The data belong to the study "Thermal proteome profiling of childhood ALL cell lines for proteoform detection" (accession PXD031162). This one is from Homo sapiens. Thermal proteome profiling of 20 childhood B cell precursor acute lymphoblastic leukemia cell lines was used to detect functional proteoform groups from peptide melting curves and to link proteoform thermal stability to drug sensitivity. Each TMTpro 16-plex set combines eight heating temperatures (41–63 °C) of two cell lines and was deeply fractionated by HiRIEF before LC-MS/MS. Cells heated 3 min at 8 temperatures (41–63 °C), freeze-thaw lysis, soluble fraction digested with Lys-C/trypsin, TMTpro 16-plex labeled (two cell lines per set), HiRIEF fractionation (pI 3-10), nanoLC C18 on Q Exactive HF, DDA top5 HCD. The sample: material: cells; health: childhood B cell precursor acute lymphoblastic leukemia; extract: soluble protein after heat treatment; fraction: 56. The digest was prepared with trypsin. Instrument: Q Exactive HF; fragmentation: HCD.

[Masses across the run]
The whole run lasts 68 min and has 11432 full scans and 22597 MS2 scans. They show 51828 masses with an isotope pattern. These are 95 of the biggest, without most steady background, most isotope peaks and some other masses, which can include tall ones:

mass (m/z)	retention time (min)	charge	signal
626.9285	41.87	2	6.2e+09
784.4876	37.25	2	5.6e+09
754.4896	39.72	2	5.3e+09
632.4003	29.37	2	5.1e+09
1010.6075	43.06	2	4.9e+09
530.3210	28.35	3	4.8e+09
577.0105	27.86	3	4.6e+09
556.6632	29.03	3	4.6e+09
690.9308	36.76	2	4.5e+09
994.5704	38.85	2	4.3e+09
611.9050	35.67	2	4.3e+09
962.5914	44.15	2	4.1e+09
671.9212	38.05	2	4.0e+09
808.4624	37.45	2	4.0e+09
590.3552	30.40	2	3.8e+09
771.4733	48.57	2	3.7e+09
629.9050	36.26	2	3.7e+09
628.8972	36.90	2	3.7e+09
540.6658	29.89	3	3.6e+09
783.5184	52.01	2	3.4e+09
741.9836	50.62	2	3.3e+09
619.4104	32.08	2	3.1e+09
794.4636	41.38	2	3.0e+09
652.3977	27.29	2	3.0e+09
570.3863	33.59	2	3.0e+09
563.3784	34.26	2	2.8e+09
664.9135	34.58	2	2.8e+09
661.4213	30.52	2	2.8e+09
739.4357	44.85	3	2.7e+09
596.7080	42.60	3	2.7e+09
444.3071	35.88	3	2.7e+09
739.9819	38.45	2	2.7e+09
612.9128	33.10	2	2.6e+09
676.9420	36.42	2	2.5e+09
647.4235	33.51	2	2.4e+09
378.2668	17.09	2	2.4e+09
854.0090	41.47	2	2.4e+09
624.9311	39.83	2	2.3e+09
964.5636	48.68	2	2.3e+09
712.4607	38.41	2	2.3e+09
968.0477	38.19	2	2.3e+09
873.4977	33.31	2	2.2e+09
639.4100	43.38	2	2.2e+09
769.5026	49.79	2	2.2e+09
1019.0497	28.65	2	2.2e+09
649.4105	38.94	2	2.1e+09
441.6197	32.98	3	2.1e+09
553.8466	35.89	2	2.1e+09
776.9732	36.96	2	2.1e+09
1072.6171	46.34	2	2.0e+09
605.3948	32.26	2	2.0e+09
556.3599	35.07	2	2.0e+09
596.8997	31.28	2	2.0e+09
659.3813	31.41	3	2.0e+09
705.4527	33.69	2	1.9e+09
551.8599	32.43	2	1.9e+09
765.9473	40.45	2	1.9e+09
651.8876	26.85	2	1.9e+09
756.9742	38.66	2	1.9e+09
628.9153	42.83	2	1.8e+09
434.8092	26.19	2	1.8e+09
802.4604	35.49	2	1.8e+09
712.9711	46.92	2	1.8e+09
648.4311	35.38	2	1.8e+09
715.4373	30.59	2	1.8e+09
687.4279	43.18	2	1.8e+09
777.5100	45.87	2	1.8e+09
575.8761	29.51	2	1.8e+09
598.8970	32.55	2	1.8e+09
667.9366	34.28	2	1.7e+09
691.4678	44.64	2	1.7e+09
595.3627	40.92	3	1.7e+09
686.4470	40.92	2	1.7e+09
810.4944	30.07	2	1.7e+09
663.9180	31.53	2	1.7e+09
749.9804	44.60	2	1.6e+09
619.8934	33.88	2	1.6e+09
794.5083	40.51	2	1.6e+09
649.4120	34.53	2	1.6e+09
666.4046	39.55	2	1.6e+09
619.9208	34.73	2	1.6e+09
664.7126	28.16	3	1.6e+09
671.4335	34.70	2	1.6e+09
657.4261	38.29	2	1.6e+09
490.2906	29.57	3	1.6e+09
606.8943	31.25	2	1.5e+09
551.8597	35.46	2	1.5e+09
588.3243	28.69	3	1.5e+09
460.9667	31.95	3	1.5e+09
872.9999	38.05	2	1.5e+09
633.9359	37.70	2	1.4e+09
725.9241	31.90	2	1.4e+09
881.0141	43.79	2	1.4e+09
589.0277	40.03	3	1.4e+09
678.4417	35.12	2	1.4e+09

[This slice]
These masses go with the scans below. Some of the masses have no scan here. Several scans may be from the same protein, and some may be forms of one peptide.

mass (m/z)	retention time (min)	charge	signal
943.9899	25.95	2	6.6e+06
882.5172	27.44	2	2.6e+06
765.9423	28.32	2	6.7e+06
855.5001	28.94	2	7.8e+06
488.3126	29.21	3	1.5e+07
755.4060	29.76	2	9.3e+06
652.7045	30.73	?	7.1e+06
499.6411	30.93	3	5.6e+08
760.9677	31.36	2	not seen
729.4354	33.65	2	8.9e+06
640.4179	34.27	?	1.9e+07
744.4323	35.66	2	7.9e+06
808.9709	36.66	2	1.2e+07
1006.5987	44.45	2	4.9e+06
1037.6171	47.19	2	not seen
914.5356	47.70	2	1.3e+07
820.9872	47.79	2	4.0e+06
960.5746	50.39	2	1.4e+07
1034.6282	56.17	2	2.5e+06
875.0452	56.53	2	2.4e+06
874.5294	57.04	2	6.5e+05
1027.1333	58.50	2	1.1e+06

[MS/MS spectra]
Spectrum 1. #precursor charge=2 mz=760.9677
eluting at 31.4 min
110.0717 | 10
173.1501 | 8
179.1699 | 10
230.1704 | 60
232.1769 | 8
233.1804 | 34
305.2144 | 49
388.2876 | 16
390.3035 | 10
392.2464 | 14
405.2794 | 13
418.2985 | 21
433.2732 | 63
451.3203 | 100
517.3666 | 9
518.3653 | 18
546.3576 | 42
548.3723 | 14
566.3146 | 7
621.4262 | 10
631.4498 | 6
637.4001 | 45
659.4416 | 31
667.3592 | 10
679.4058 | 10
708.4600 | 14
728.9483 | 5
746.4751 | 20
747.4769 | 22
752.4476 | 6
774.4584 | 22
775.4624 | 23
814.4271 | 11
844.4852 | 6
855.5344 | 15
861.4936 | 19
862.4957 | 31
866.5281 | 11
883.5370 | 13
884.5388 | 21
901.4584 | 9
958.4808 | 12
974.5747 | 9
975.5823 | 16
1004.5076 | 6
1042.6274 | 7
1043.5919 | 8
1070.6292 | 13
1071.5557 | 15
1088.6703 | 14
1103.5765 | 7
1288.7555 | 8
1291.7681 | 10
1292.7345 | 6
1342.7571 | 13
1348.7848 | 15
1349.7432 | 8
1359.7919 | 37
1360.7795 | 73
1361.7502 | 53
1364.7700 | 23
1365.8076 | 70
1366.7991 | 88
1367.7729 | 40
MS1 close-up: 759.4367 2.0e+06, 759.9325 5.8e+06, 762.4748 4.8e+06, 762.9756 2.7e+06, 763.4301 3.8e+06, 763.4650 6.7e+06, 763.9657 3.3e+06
Peak annotations: 110.0717 [immonium H], 305.2144 [intact tag], 405.2794 [a1], 433.2732 [b1], 451.3203 [y1], 518.3653 [a2], 546.3576 [b2], 631.4498 [a3], 637.4001 [y2], 659.4416 [b3], 746.4751 [b4], 747.4769 [b4 13C], 774.4584 [y3], 775.4624 [y3 13C], 855.5344 [a5], 861.4936 [y4], 862.4957 [y4 13C], 883.5370 [b5], 884.5388 [b5 13C], 974.5747 [y5], 975.5823 [y5 13C], 1070.6292 [y6-NH3]
Proposed peptide: [TMTpro]-QIISHWK[TMTpro] isolated at M+1
Posterior probability: 98%
Alternative assignments: nothing close
From: CREB-binding protein (CREBBP, Q92793) (or a close relative)

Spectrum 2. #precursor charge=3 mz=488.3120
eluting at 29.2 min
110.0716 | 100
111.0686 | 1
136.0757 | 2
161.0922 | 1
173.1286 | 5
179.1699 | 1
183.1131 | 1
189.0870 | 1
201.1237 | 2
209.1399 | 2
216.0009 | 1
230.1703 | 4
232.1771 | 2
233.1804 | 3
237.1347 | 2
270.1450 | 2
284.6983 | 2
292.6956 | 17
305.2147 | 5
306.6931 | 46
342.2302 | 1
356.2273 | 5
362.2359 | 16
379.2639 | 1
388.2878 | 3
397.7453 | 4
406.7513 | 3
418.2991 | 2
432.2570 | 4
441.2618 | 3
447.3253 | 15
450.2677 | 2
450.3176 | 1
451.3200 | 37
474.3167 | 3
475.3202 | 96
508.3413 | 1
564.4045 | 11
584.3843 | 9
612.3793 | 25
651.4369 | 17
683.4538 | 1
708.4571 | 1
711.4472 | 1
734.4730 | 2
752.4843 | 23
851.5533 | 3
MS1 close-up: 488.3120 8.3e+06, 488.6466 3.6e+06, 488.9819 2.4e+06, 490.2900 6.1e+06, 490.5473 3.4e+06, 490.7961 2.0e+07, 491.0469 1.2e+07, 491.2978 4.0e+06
Peak annotations: 110.0716 [immonium H], 161.0922 [int(TS-CO)], 173.1286 [int(VT-CO)], 183.1131 [int(VT-H2O)], 189.0870 [int(TS)], 201.1237 [int(VT)], 209.1399 [int(HV-CO)], 237.1347 [int(HV)], 305.2147 [intact tag], 306.6931 [b3^2], 356.2273 [b4^2], 362.2359 [b1], 397.7453 [b5-H2O^2], 406.7513 [b5^2], 441.2618 [b6-H2O^2], 447.3253 [a2], 450.2677 [b6^2], 451.3200 [y1], 475.3202 [b2], 564.4045 [y2], 584.3843 [a3], 612.3793 [b3], 651.4369 [y3], 683.4538 [a4], 711.4472 [b4], 734.4730 [y4-H2O], 752.4843 [y4], 851.5533 [y5]
Proposed peptide: [TMTpro]-GLHVTSIK[TMTpro]
Posterior probability: 99%
Alternative assignments: nothing close
From: CTP synthase 1 (CTPS1, P17812)

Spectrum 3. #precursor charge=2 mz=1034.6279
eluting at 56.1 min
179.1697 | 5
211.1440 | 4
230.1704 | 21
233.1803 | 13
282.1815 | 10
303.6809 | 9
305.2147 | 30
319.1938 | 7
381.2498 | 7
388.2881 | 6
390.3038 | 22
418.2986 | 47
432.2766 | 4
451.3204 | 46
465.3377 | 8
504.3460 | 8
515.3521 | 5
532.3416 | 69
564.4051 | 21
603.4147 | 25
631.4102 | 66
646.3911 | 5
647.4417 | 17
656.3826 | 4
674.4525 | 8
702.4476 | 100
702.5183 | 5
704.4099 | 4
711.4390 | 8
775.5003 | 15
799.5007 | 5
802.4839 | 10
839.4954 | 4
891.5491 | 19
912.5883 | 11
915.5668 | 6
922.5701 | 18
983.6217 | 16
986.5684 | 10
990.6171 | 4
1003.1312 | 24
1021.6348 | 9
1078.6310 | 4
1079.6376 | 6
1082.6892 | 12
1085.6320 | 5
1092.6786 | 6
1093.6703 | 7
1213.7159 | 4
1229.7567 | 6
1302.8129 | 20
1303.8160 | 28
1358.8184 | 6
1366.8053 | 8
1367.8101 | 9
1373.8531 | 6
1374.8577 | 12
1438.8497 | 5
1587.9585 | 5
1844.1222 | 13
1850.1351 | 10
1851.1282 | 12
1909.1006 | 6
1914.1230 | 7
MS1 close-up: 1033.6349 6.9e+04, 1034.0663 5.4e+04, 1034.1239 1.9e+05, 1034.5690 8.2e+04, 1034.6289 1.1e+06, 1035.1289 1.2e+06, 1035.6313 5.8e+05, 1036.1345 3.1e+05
Peak annotations: 211.1440 [int(PL)], 282.1815 [int(APL)], 305.2147 [intact tag], 381.2498 [int(VAPL)], 390.3038 [a1], 418.2986 [b1], 451.3204 [y1], 504.3460 [a2], 532.3416 [b2], 564.4051 [y2], 603.4147 [a3], 631.4102 [b3], 647.4417 [y3-CH4SO], 674.4525 [a4], 702.4476 [b4], 711.4390 [y3], 775.5003 [y4-CH4SO], 799.5007 [b5], 839.4954 [y4], 912.5883 [b6], 922.5701 [y5-CH4SO], 983.6217 [b7], 986.5684 [y5], 1021.6348 [y6-CH4SO], 1082.6892 [b8], 1085.6320 [y6], 1092.6786 [y7-CH4SO], 1229.7567 [b9], 1302.8129 [y9-CH4SO], 1303.8160 [y9-CH4SO 13C], 1366.8053 [y9], 1367.8101 [y9 13C], 1373.8531 [y10-CH4SO]
Proposed peptide: [TMTpro]-LNVAPLAVFQM[Oxidation]LK[TMTpro]
Posterior probability: 99%
Alternative assignments: nothing close
From: Mitotic-spindle organizing protein 2A (MZT2A, Q6P582) (or a close relative)

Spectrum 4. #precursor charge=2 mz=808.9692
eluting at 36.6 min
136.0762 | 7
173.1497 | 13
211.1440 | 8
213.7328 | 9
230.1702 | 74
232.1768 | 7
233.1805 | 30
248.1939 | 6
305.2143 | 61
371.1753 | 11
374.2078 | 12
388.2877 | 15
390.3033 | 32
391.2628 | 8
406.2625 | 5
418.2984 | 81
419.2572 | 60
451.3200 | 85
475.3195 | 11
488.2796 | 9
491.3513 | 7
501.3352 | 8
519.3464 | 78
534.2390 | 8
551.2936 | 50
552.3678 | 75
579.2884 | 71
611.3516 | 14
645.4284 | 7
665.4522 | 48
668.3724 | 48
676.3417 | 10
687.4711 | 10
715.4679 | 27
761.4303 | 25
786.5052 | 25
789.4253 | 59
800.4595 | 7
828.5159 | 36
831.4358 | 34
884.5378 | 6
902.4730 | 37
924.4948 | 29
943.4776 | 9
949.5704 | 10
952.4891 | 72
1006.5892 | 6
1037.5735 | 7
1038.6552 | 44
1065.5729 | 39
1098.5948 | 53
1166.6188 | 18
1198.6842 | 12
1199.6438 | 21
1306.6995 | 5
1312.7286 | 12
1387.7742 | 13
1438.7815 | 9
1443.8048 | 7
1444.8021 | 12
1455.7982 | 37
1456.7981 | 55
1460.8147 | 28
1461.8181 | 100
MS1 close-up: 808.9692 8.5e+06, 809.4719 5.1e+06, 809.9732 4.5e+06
Peak annotations: 136.0762 [immonium Y], 305.2143 [intact tag], 390.3033 [a1], 418.2984 [b1], 451.3200 [y1], 491.3513 [a2], 501.3352 [b2-H2O], 519.3464 [b2], 611.3516 [y2], 668.3724 [y3], 687.4711 [a4], 715.4679 [b4], 786.5052 [b5], 800.4595 [precursor-NH3^2], 831.4358 [y4], 902.4730 [y5], 949.5704 [b6], 1006.5892 [b7], 1098.5948 [y7], 1166.6188 [b8], 1199.6438 [y8]
Proposed peptide: [TMTpro]-LTPVAYGC[Carbamidomethyl]K[TMTpro]
Posterior probability: 99%
Alternative assignments: nothing close
From: 6-phosphofructo-2-kinase/fructose-2,6-bisphosphatase 4 (PFKFB4, Q16877) (or a close relative)

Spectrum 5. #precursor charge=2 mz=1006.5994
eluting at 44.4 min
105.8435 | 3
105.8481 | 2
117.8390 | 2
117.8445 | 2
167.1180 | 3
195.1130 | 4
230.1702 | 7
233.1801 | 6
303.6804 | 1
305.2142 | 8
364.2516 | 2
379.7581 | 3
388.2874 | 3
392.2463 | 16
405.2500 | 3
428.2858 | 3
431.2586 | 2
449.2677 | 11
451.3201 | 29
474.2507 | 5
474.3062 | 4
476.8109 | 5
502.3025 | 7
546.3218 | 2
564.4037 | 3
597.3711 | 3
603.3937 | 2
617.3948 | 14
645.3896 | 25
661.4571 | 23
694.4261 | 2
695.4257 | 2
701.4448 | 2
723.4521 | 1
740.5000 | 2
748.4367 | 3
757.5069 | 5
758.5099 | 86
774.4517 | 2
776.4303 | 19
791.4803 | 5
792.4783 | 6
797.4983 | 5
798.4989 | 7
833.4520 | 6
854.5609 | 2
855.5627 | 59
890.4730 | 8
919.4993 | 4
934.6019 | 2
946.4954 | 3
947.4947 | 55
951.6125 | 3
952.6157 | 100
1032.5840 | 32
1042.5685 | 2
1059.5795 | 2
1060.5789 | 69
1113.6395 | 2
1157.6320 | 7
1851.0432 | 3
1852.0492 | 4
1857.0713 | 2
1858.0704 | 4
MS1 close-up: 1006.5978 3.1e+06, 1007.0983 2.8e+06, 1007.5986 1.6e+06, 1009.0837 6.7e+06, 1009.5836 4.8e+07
Peak annotations: 167.1180 [int(PP-CO)], 195.1130 [int(PP)], 305.2142 [intact tag], 364.2516 [a1], 392.2463 [b1], 405.2500 [int(LPPP)], 431.2586 [b2-H2O], 449.2677 [b2], 451.3201 [y1], 502.3025 [int(PPPPI)], 546.3218 [b3], 564.4037 [y2], 617.3948 [a4], 645.3896 [b4], 661.4571 [y3], 740.5000 [y4-H2O], 748.4367 [a5], 758.5099 [y4], 776.4303 [b5], 833.4520 [b6], 855.5627 [y5], 890.4730 [b7], 919.4993 [a8], 947.4947 [b8], 952.6157 [y6], 1032.5840 [a9], 1042.5685 [b9-H2O], 1060.5789 [b9], 1157.6320 [b10]
Proposed peptide: [TMTpro]-SGPVMGGGLPPPPIK[TMTpro]
Posterior probability: 99%
Alternative assignments: nothing close
From: YTH domain-containing family protein 1 (YTHDF1, Q9BYJ9)

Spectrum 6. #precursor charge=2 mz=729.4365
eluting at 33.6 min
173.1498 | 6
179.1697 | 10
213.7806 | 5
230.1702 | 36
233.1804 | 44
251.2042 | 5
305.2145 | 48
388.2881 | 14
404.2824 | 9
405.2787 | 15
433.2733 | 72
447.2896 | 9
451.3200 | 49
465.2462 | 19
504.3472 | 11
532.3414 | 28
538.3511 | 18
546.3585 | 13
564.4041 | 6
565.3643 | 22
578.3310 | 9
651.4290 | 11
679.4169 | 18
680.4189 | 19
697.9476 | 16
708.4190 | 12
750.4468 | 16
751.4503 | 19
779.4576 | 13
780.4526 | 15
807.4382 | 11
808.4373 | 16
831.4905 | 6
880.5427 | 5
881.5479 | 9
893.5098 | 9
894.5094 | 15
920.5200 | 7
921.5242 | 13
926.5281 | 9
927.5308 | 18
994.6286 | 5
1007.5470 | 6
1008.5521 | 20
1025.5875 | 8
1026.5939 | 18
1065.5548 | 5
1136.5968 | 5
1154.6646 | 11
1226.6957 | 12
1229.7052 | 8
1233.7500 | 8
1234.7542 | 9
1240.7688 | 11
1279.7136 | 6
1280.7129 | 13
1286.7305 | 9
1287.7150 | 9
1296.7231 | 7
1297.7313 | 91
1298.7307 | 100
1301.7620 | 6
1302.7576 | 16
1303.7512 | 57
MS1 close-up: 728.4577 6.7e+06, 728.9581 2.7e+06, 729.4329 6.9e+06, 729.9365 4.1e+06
Peak annotations: 305.2145 [intact tag], 405.2787 [a2], 433.2733 [b2], 451.3200 [y1], 504.3472 [a3], 532.3414 [b3], 565.3643 [y2], 679.4169 [b4], 779.4576 [y4], 893.5098 [b6], 926.5281 [y5], 1007.5470 [b7], 1025.5875 [y6]
Proposed peptide: [TMTpro]-AGVFVDNK[TMTpro]
Posterior probability: 95%
Alternative assignments: nothing close
From: Zinc finger E-box-binding homeobox 2 (ZEB2, O60315)

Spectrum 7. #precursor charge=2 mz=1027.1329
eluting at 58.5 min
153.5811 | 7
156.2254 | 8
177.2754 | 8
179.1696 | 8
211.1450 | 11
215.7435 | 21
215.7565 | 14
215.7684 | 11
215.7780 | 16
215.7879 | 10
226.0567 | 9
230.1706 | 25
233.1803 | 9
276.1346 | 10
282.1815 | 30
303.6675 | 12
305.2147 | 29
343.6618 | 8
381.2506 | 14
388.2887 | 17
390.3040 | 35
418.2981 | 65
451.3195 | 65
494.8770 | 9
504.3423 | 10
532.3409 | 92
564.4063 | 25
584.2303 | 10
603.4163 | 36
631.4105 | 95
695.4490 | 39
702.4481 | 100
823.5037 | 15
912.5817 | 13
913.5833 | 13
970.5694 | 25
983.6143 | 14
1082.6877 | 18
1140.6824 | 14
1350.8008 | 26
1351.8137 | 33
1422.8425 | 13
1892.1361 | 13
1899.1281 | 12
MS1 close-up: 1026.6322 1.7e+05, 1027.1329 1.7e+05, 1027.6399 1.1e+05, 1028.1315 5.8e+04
Peak annotations: 211.1450 [int(PL)], 276.1346 [int(FQ)], 282.1815 [int(APL)], 305.2147 [intact tag], 381.2506 [int(VAPL)], 390.3040 [a1], 418.2981 [b1], 451.3195 [y1], 504.3423 [a2], 532.3409 [b2], 564.4063 [y2], 603.4163 [a3], 631.4105 [b3], 695.4490 [y3], 702.4481 [b4], 823.5037 [y4], 912.5817 [b6], 913.5833 [b6 13C], 970.5694 [y5], 983.6143 [b7], 1082.6877 [b8], 1140.6824 [y7], 1350.8008 [y9], 1351.8137 [y9 13C]
Proposed peptide: [TMTpro]-LNVAPLAVFQMLK[TMTpro] isolated at M+1
Posterior probability: 99%
Alternative assignments: nothing close
From: Mitotic-spindle organizing protein 2A (MZT2A, Q6P582) (or a close relative)

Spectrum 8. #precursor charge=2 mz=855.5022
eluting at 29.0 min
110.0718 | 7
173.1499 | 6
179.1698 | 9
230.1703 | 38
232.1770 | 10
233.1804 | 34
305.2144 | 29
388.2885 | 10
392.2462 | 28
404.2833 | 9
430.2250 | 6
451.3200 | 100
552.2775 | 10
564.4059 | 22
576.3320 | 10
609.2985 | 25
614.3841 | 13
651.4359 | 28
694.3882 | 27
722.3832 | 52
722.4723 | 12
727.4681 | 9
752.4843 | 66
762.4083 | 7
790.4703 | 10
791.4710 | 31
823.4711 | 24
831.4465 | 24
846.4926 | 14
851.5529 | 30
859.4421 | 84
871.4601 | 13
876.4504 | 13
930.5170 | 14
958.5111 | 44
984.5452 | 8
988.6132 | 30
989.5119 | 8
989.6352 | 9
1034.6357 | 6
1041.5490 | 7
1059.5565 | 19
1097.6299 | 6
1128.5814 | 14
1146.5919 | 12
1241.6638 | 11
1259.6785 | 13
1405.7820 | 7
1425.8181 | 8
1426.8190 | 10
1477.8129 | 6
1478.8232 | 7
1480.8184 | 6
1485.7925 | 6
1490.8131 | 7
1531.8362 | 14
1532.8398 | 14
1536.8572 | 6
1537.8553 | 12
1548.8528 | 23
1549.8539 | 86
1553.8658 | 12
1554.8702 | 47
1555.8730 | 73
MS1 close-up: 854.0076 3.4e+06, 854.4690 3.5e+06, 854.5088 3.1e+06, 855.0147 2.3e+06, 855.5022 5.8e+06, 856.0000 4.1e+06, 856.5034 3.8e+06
Against scan 2, this peptide measures about 247.08 Da heavier. Recurring here: that scan's y1, y2, y3, y4 and y5. Moved by the same mass, divided by the ion's charge: scan 2's b1 to 609.2985 (b3 here), b2 to 722.3832 (b4 here), b3 to 859.4421 (b5 here), b3^2 to 430.2250 (b5^2 here), b4 to 958.5111 (b6 here).
Peak annotations: 110.0718 [immonium H], 305.2144 [intact tag], 392.2462 [b1], 430.2250 [b5^2], 451.3200 [y1], 552.2775 [b2], 564.4059 [y2], 609.2985 [b3], 651.4359 [y3], 694.3882 [a4], 722.3832 [b4], 752.4843 [y4], 831.4465 [a5], 846.4926 [precursor-H2O^2], 851.5529 [y5], 859.4421 [b5], 930.5170 [a6], 958.5111 [b6], 988.6132 [y6], 1041.5490 [b7-H2O], 1059.5565 [b7], 1128.5814 [b8-H2O], 1146.5919 [b8], 1241.6638 [b9-H2O], 1259.6785 [b9]
Proposed peptide: [TMTpro]-SC[Carbamidomethyl]GLHVTSIK[TMTpro]
Posterior probability: 90%
Alternative assignments: nothing close
From: CTP synthase 1 (CTPS1, P17812)

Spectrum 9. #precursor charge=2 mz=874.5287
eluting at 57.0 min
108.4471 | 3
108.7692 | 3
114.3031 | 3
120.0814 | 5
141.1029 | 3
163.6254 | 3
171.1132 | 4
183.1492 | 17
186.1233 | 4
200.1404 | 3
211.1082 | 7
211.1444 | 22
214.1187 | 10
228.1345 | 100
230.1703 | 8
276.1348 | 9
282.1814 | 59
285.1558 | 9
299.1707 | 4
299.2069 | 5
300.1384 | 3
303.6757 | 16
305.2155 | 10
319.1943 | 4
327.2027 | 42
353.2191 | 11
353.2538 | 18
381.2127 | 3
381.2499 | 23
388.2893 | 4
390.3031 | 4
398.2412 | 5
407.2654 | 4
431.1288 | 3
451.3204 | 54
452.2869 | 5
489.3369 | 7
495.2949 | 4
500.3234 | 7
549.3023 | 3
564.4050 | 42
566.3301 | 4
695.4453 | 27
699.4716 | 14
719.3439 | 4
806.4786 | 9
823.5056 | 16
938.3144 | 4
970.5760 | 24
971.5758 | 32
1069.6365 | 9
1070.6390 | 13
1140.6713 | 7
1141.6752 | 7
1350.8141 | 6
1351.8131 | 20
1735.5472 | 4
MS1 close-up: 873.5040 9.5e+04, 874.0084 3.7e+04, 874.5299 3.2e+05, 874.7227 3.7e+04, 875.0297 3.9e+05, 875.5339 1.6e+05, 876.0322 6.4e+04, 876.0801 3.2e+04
Peak annotations: 120.0814 [immonium F], 171.1132 [int(VA)], 183.1492 [int(PL-CO)], 186.1233 [int(NV-CO)], 200.1404 [a2], 211.1082 [b2-NH3], 211.1444 [int(PL)], 214.1187 [int(NV)], 228.1345 [b2], 276.1348 [int(FQ)], 282.1814 [int(APL)], 285.1558 [int(NVA)], 299.2069 [a3], 305.2155 [intact tag], 327.2027 [b3], 353.2191 [int(APLA)], 381.2127 [b4-NH3], 381.2499 [int(VAPL)], 398.2412 [b4], 451.3204 [y1], 495.2949 [b5], 564.4050 [y2], 695.4453 [y3], 806.4786 [y4-NH3], 823.5056 [y4], 970.5760 [y5], 1069.6365 [y6], 1140.6713 [y7], 1141.6752 [y7 13C], 1350.8141 [y9]
Proposed peptide: LNVAPLAVFQMLK[TMTpro]
Posterior probability: 99%
Alternative assignments: nothing close
From: Mitotic-spindle organizing protein 2A (MZT2A, Q6P582) (or a close relative)

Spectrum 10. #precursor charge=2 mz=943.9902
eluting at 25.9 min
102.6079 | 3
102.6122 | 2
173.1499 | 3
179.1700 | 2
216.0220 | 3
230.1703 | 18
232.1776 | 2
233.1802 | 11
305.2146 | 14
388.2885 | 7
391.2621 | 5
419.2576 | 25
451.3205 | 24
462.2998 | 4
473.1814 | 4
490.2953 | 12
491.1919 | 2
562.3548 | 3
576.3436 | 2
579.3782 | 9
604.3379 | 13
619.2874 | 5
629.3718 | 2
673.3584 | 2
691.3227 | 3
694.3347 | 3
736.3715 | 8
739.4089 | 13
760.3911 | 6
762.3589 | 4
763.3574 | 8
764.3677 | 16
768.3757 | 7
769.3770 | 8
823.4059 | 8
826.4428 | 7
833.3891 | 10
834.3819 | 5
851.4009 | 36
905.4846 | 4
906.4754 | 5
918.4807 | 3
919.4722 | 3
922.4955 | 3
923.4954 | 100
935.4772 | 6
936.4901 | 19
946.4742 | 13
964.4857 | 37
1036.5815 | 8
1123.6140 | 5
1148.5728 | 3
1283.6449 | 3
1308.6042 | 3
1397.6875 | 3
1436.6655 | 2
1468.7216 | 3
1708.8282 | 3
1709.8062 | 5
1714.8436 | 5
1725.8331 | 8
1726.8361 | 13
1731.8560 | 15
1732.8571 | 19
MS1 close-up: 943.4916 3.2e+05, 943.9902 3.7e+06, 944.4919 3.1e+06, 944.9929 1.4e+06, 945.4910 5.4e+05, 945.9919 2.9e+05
Peak annotations: 305.2146 [intact tag], 391.2621 [a1], 419.2576 [b1], 451.3205 [y1], 462.2998 [a2], 473.1814 [int(PSC[Carbamidomethyl]Q)], 490.2953 [b2], 562.3548 [y2-NH3], 576.3436 [a3], 579.3782 [y2], 604.3379 [b3], 736.3715 [a4], 739.4089 [y3], 764.3677 [b4], 823.4059 [a5], 826.4428 [y4], 833.3891 [b5-H2O], 834.3819 [b5-NH3], 851.4009 [b5], 905.4846 [y5-H2O], 906.4754 [y5-NH3], 923.4954 [y5], 935.4772 [precursor-NH3^2], 936.4901 [a6], 946.4742 [b6-H2O], 964.4857 [b6], 1036.5815 [y6], 1123.6140 [y7], 1148.5728 [b8], 1283.6449 [y8], 1308.6042 [b9], 1397.6875 [y9], 1436.6655 [b10], 1468.7216 [y10]
Proposed peptide: [TMTpro]-NANC[Carbamidomethyl]SLPSC[Carbamidomethyl]QK[TMTpro]
Posterior probability: 99%
Alternative assignments: nothing close
From: CREB-binding protein (CREBBP, Q92793) (or a close relative)

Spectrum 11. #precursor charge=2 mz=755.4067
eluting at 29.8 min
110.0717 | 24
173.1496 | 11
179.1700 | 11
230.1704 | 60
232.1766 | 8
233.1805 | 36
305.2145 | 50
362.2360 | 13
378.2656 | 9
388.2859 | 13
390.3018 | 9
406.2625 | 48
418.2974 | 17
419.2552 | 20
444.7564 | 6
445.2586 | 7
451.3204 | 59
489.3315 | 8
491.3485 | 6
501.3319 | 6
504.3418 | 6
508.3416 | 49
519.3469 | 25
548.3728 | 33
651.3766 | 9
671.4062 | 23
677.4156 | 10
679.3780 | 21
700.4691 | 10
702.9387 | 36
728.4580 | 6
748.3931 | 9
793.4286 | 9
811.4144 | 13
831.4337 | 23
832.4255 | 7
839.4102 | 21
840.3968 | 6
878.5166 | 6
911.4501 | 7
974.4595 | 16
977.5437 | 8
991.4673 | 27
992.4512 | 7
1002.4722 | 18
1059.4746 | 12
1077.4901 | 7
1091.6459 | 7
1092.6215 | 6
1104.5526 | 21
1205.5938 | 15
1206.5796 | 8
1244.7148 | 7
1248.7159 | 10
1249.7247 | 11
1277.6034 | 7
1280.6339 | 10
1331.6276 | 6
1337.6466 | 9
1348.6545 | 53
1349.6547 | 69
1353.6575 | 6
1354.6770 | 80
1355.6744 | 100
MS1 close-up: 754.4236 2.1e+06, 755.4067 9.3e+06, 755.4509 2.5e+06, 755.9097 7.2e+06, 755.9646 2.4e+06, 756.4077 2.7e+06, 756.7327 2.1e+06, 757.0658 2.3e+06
Peak annotations: 305.2145 [intact tag], 378.2656 [a1], 406.2625 [b1], 451.3204 [y1], 491.3485 [a2], 501.3319 [b2-H2O], 508.3416 [y2], 519.3469 [b2], 651.3766 [a3], 671.4062 [y3], 679.3780 [b3], 811.4144 [a4], 831.4337 [y4], 839.4102 [b4], 991.4673 [y5], 1002.4722 [b5], 1104.5526 [y6]
Proposed peptide: [TMTpro]-TLC[Carbamidomethyl]C[Carbamidomethyl]YGK[TMTpro]
Posterior probability: 99%
Alternative assignments: nothing close
From: CREB-binding protein (CREBBP, Q92793) (or a close relative)

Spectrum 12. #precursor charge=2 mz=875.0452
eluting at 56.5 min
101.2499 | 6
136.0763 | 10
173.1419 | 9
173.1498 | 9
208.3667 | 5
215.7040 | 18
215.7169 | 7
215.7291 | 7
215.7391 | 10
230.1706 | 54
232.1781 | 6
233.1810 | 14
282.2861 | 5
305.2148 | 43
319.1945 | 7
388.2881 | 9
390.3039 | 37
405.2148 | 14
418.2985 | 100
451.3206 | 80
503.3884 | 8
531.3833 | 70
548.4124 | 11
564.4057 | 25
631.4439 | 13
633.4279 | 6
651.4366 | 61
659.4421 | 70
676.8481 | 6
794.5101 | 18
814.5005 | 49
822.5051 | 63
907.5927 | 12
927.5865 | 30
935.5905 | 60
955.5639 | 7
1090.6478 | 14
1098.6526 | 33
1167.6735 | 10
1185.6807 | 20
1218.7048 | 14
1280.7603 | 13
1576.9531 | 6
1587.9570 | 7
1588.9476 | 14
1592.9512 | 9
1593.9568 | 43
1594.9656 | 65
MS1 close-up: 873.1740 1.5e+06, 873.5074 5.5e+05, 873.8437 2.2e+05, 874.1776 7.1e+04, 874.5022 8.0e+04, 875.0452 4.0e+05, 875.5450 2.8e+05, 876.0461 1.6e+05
Peak annotations: 136.0763 [immonium Y], 305.2148 [intact tag], 390.3039 [a1], 405.2148 [int(LQY)], 418.2985 [b1], 451.3206 [y1], 503.3884 [a2], 531.3833 [b2], 564.4057 [y2], 631.4439 [a3], 633.4279 [y3-H2O], 651.4366 [y3], 659.4421 [b3], 794.5101 [a4], 814.5005 [y4], 822.5051 [b4], 907.5927 [a5], 927.5865 [y5], 935.5905 [b5], 1090.6478 [y6], 1098.6526 [b6], 1167.6735 [b7-H2O], 1185.6807 [b7], 1218.7048 [y7], 1280.7603 [b8-H2O]
Proposed peptide: [TMTpro]-LLQYLYSLK[TMTpro]
Posterior probability: 99%
Alternative assignments: nothing close
From: Protein farnesyltransferase subunit beta (FNTB, P49356)

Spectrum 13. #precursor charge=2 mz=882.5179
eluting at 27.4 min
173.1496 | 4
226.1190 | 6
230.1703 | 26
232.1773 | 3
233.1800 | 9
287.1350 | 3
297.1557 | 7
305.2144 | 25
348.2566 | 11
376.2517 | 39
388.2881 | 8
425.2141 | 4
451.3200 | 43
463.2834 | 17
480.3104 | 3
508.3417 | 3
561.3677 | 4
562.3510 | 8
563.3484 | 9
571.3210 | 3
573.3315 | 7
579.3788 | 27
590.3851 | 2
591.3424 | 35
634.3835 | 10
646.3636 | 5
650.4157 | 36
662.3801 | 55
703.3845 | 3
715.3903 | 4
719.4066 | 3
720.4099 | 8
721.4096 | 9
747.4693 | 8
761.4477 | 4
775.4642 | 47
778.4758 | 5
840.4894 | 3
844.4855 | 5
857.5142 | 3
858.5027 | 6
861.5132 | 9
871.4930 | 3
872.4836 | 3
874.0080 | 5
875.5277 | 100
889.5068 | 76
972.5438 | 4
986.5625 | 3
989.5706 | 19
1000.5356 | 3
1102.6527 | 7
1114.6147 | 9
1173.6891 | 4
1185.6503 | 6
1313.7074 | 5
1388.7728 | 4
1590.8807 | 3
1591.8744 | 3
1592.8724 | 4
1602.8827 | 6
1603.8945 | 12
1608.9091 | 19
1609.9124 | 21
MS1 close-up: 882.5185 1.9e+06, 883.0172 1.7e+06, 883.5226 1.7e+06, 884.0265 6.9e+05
Peak annotations: 226.1190 [int(PQ)], 287.1350 [int(SQA)], 297.1557 [int(PQA)], 305.2144 [intact tag], 348.2566 [a1], 376.2517 [b1], 425.2141 [int(PQAQ)], 451.3200 [y1], 463.2834 [b2], 561.3677 [y2-H2O], 562.3510 [y2-NH3], 563.3484 [a3], 573.3315 [b3-H2O], 579.3788 [y2], 591.3424 [b3], 634.3835 [a4], 650.4157 [y3], 662.3801 [b4], 747.4693 [a5], 761.4477 [y4-NH3], 775.4642 [b5], 778.4758 [y4], 858.5027 [y5-NH3], 861.5132 [a6], 871.4930 [b6-H2O], 872.4836 [b6-NH3], 874.0080 [precursor-NH3^2], 875.5277 [y5], 889.5068 [b6], 972.5438 [y6-NH3], 986.5625 [b7], 989.5706 [y6], 1102.6527 [y7], 1114.6147 [b8], 1173.6891 [y8], 1185.6503 [b9], 1313.7074 [b10], 1388.7728 [y10]
Proposed peptide: [TMTpro]-ASQALNPQAQK[TMTpro]
Posterior probability: 99%
Alternative assignments: nothing close
From: CREB-binding protein (CREBBP, Q92793)

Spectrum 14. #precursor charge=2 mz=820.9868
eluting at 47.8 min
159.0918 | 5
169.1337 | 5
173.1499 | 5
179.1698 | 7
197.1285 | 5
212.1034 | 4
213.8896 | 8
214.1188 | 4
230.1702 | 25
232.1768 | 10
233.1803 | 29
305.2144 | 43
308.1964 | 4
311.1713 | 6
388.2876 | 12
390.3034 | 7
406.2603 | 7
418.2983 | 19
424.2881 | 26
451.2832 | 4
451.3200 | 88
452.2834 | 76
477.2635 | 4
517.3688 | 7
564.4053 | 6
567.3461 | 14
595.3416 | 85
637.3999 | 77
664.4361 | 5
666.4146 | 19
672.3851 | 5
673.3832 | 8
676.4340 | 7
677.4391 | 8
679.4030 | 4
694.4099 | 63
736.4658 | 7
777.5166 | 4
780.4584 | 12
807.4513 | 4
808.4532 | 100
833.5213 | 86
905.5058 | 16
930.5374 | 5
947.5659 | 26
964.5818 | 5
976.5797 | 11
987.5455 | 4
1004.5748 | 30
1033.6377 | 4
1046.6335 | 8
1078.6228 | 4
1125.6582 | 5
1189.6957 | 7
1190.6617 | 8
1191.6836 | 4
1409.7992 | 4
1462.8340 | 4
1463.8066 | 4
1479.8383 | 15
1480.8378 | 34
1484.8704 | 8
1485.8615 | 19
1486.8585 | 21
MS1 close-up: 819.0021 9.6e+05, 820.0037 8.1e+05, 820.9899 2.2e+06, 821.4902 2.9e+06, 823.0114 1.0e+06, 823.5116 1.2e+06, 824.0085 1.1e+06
Peak annotations: 159.0918 [immonium W], 169.1337 [int(PV-CO)], 197.1285 [int(PV)], 212.1034 [int(NP)], 214.1188 [int(VN)], 305.2144 [intact tag], 311.1713 [int(VNP)], 424.2881 [a1], 451.3200 [y1], 452.2834 [b1], 567.3461 [a2], 595.3416 [b2], 637.3999 [y2], 666.4146 [a3], 694.4099 [b3], 736.4658 [y3], 780.4584 [a4], 808.4532 [b4], 833.5213 [y4], 905.5058 [b5], 930.5374 [y5-NH3], 947.5659 [y5], 976.5797 [a6], 987.5455 [b6-NH3], 1004.5748 [b6], 1046.6335 [y6], 1189.6957 [y7], 1190.6617 [b7]
Proposed peptide: [TMTpro]-FE[Methyl]VNPVWK[TMTpro]
Posterior probability: 90%
Alternative assignments: nothing close
From: CTP synthase 1 (CTPS1, P17812)

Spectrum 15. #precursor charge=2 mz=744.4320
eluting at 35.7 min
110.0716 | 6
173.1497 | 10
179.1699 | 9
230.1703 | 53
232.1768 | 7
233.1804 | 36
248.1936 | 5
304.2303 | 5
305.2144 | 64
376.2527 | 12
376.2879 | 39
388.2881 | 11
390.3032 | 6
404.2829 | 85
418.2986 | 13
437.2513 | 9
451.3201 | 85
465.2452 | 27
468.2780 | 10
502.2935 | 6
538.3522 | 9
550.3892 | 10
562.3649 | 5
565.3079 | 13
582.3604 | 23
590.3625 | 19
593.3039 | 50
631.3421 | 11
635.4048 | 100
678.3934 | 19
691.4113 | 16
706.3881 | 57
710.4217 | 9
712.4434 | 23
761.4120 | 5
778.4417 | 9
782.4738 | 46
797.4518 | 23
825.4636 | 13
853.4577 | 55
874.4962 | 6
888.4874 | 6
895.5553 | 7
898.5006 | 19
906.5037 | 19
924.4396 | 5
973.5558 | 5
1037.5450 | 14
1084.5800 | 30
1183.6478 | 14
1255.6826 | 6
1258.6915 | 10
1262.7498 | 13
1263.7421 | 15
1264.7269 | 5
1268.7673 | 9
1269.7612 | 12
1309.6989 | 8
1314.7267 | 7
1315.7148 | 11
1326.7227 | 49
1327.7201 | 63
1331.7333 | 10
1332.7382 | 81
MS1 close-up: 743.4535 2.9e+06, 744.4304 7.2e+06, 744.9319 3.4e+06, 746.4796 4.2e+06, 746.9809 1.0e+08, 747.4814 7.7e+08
Peak annotations: 305.2144 [intact tag], 376.2879 [a1], 404.2829 [b1], 451.3201 [y1], 562.3649 [a2], 582.3604 [y2], 590.3625 [b2], 691.4113 [b3], 710.4217 [y3], 778.4417 [b4], 797.4518 [y4], 888.4874 [b5-H2O], 898.5006 [y5], 906.5037 [b5], 1037.5450 [b6], 1084.5800 [y6]
Proposed peptide: [TMTpro]-VWTSQMK[TMTpro]
Posterior probability: 99%
Alternative assignments: nothing close
From: 6-phosphofructo-2-kinase/fructose-2,6-bisphosphatase 4 (PFKFB4, Q16877)

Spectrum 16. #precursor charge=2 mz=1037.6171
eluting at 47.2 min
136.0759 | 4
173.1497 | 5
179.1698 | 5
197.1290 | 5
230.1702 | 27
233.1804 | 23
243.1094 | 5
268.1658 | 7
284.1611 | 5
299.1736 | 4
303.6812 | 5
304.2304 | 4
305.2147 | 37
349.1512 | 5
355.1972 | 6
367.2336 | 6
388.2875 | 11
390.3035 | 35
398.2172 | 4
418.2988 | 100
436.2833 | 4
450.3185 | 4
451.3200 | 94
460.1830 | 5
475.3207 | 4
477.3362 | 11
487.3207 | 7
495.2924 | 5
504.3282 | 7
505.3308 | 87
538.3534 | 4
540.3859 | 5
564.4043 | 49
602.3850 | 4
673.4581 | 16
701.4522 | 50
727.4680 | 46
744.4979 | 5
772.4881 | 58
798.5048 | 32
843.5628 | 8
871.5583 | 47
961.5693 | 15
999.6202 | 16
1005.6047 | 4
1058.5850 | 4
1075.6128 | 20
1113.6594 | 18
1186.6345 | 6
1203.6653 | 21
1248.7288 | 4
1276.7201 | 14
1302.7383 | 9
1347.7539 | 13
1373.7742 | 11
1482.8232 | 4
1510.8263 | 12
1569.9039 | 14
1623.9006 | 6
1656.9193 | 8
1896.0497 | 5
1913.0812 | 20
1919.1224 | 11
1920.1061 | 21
Peak annotations: 136.0759 [immonium Y], 197.1290 [int(PV)], 243.1094 [int(QN)], 268.1658 [int(PVA)], 284.1611 [int(SPV)], 299.1736 [int(AVQ)], 305.2147 [intact tag], 349.1512 [int(NYA)], 355.1972 [int(SPVA)], 367.2336 [int(PVAV)], 390.3035 [a1], 418.2988 [b1], 451.3200 [y1], 477.3362 [a2], 487.3207 [b2-H2O], 495.2924 [int(PVAVQ)], 505.3308 [b2], 564.4043 [y2], 602.3850 [b3], 673.4581 [a4], 701.4522 [b4], 727.4680 [y3], 744.4979 [a5], 772.4881 [b5], 798.5048 [y4], 843.5628 [a6], 871.5583 [b6], 961.5693 [y5], 999.6202 [b7], 1058.5850 [y6-NH3], 1075.6128 [y6], 1113.6594 [b8], 1186.6345 [y7-NH3], 1203.6653 [y7], 1248.7288 [a9], 1276.7201 [b9], 1302.7383 [y8], 1347.7539 [b10], 1373.7742 [y9], 1482.8232 [a11], 1510.8263 [b11], 1569.9039 [y11], 1623.9006 [b12], 1656.9193 [y12]
Proposed peptide: [TMTpro]-LSPVAVQNYAYLK[TMTpro]
Posterior probability: 99%
Alternative assignments: nothing close
From: T-complex protein 11-like protein 1 (TCP11L1, Q9NUJ3)

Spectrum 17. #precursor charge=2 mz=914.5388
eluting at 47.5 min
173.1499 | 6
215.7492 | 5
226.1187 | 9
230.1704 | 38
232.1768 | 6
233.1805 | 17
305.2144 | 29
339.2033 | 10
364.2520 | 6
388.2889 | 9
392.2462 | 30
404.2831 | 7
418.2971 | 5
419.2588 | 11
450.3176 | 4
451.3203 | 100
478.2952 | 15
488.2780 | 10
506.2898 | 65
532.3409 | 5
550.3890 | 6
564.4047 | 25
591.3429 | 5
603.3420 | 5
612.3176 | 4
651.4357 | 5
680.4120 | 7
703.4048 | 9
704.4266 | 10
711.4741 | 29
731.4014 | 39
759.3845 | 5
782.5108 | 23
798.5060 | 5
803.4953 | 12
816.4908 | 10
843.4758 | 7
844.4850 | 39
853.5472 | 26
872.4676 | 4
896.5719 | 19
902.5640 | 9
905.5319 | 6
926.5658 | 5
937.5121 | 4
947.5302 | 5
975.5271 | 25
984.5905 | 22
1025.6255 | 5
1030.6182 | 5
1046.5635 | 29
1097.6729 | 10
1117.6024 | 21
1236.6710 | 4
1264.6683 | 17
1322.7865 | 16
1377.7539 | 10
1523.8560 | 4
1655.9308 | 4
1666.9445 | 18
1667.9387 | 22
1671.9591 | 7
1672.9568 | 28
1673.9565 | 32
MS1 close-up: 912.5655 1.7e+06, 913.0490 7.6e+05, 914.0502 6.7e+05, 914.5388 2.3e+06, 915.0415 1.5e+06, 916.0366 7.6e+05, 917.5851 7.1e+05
Peak annotations: 226.1187 [int(PQ)], 305.2144 [intact tag], 339.2033 [int(PQL)], 364.2520 [a1], 392.2462 [b1], 451.3203 [y1], 478.2952 [a2], 488.2780 [b2-H2O], 506.2898 [b2], 564.4047 [y2], 603.3420 [b3], 612.3176 [int(PQLMAA)], 703.4048 [a4], 711.4741 [y3], 731.4014 [b4], 782.5108 [y4], 816.4908 [a5], 844.4850 [b5], 853.5472 [y5], 905.5319 [precursor-H2O^2], 947.5302 [a6], 975.5271 [b6], 984.5905 [y6], 1046.5635 [b7], 1097.6729 [y7], 1117.6024 [b8], 1236.6710 [a9], 1264.6683 [b9], 1322.7865 [y9], 1377.7539 [b10]
Proposed peptide: [TMTpro]-SNPQLMAAFIK[TMTpro]
Posterior probability: 99%
Alternative assignments: nothing close
From: CREB-binding protein (CREBBP, Q92793)

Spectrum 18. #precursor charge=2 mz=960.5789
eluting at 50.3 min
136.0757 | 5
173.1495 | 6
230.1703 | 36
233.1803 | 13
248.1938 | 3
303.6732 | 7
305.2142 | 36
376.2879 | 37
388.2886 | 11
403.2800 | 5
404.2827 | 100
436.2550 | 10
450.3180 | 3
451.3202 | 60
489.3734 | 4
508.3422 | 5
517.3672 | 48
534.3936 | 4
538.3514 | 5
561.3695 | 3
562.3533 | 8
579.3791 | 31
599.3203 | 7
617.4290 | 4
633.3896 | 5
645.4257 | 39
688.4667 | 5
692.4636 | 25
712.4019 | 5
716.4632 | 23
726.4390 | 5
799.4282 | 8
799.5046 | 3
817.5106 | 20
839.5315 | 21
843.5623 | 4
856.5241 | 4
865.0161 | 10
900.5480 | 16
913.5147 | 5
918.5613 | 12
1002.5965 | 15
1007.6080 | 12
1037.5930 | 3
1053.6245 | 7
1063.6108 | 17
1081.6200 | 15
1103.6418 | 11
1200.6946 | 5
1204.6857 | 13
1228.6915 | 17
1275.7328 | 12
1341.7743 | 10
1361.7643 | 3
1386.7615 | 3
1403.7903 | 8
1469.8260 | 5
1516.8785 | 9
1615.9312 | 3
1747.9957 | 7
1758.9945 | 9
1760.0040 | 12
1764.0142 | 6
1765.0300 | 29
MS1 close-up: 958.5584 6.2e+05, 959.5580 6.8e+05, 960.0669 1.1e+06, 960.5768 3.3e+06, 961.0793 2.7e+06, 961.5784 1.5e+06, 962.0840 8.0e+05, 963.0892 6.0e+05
Peak annotations: 136.0757 [immonium Y], 305.2142 [intact tag], 376.2879 [a1], 404.2827 [b1], 451.3202 [y1], 489.3734 [a2], 517.3672 [b2], 561.3695 [y2-H2O], 562.3533 [y2-NH3], 579.3791 [y2], 617.4290 [a3], 645.4257 [b3], 688.4667 [a4], 692.4636 [y3], 716.4632 [b4], 799.5046 [b5-H2O], 817.5106 [b5], 839.5315 [y4], 900.5480 [b6-H2O], 918.5613 [b6], 1002.5965 [y5], 1053.6245 [a7], 1063.6108 [b7-H2O], 1081.6200 [b7], 1103.6418 [y6], 1200.6946 [a8], 1204.6857 [y7], 1228.6915 [b8], 1275.7328 [y8], 1341.7743 [b9], 1386.7615 [y9-NH3], 1403.7903 [y9], 1469.8260 [b10], 1516.8785 [y10]
Proposed peptide: [TMTpro]-VIQATTYFLQK[TMTpro]
Posterior probability: 99%
Alternative assignments: nothing close
From: Protein farnesyltransferase subunit beta (FNTB, P49356)

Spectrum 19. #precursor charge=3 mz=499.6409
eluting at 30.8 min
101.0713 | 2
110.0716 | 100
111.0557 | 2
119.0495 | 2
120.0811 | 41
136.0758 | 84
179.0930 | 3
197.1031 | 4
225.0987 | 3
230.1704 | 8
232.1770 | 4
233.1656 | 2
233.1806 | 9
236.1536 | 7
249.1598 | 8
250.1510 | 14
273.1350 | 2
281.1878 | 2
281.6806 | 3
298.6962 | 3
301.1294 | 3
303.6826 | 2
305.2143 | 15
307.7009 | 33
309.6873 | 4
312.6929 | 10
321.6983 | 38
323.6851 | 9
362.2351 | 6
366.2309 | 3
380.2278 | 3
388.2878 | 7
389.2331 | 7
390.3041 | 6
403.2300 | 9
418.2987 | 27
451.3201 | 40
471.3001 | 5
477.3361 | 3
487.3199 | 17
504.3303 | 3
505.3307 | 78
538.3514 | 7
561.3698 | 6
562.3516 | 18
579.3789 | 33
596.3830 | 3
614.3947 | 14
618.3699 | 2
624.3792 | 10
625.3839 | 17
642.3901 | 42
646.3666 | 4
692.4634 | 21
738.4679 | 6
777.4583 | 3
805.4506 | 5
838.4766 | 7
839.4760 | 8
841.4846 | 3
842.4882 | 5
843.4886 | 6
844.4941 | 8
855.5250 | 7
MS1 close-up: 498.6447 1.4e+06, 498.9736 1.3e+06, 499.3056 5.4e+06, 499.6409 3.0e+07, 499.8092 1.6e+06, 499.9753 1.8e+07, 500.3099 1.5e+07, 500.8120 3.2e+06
Peak annotations: 101.0713 [immonium Q], 110.0716 [immonium H], 136.0758 [immonium Y], 197.1031 [int(SH-CO)], 225.0987 [int(SH)], 273.1350 [int(HY-CO)], 281.6806 [y2-NH3^2], 301.1294 [int(HY)], 305.2143 [intact tag], 312.6929 [b3-H2O^2], 321.6983 [b3^2], 390.3041 [a1], 403.2300 [b4^2], 418.2987 [b1], 451.3201 [y1], 477.3361 [a2], 487.3199 [b2-H2O], 505.3307 [b2], 561.3698 [y2-H2O], 562.3516 [y2-NH3], 579.3789 [y2], 614.3947 [a3], 624.3792 [b3-H2O], 642.3901 [b3], 692.4634 [y3], 777.4583 [a4], 805.4506 [b4], 855.5250 [y4]
Proposed peptide: [TMTpro]-LSHYLQK[TMTpro]
Posterior probability: 99%
Alternative assignments: nothing close
From: CTP synthase 1 (CTPS1, P17812)

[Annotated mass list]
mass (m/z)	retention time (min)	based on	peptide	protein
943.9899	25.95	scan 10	[TMTpro]-NANC[Carbamidomethyl]SLPSC[Carbamidomethyl]QK[TMTpro]	CREBBP (or a close relative)
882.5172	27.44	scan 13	[TMTpro]-ASQALNPQAQK[TMTpro]	CREBBP
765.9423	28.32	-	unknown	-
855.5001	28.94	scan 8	[TMTpro]-SC[Carbamidomethyl]GLHVTSIK[TMTpro]	CTPS1
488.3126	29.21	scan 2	[TMTpro]-GLHVTSIK[TMTpro]	CTPS1
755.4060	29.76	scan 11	[TMTpro]-TLC[Carbamidomethyl]C[Carbamidomethyl]YGK[TMTpro]	CREBBP (or a close relative)
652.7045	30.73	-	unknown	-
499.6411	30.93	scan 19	[TMTpro]-LSHYLQK[TMTpro]	CTPS1
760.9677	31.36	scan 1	[TMTpro]-QIISHWK[TMTpro] isolated at M+1	CREBBP (or a close relative)
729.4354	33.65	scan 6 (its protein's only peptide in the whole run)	[TMTpro]-AGVFVDNK[TMTpro]	ZEB2 (rests on one peptide)
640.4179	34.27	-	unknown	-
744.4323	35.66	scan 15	[TMTpro]-VWTSQMK[TMTpro]	PFKFB4
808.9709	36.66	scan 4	[TMTpro]-LTPVAYGC[Carbamidomethyl]K[TMTpro]	PFKFB4 (or a close relative)
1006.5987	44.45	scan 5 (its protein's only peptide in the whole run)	[TMTpro]-SGPVMGGGLPPPPIK[TMTpro]	YTHDF1 (rests on one peptide)
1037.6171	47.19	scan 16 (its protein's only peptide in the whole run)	[TMTpro]-LSPVAVQNYAYLK[TMTpro]	TCP11L1 (rests on one peptide)
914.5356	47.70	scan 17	[TMTpro]-SNPQLMAAFIK[TMTpro]	CREBBP
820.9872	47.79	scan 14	[TMTpro]-FE[Methyl]VNPVWK[TMTpro]	CTPS1
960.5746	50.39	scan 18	[TMTpro]-VIQATTYFLQK[TMTpro]	FNTB
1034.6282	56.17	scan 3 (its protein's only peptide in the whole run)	[TMTpro]-LNVAPLAVFQM[Oxidation]LK[TMTpro]	MZT2A (or a close relative) (rests on one peptide)
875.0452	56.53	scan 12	[TMTpro]-LLQYLYSLK[TMTpro]	FNTB
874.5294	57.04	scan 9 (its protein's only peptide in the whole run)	LNVAPLAVFQMLK[TMTpro]	MZT2A (or a close relative) (rests on one peptide)
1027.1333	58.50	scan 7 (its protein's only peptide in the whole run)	[TMTpro]-LNVAPLAVFQMLK[TMTpro] isolated at M+1	MZT2A (or a close relative) (rests on one peptide)

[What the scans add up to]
- Scans 1, 10, 11, 13 and 17: 5 peptides of CREB-binding protein (CREBBP, Q92793). These scans cover residues 147-157, 414-420, 1210-1216, 1787-1797 and 2092-2102 of its 2442 residues. 3 of the peptides could also come from a close relative.
- Scans 2, 8, 14 and 19: 4 peptides of CTP synthase 1 (CTPS1, P17812). These scans cover residues 29-38, 482-489 and 551-557 of its 591 residues.
- Scans 4 and 15: 2 peptides of 6-phosphofructo-2-kinase/fructose-2,6-bisphosphatase 4 (PFKFB4, Q16877). These scans cover residues 299-305 and 423-431 of its 469 residues. 1 of the peptides could also come from a close relative.
- Scans 12 and 18: 2 peptides of Protein farnesyltransferase subunit beta (FNTB, P49356). These scans cover residues 177-185 and 408-418 of its 437 residues.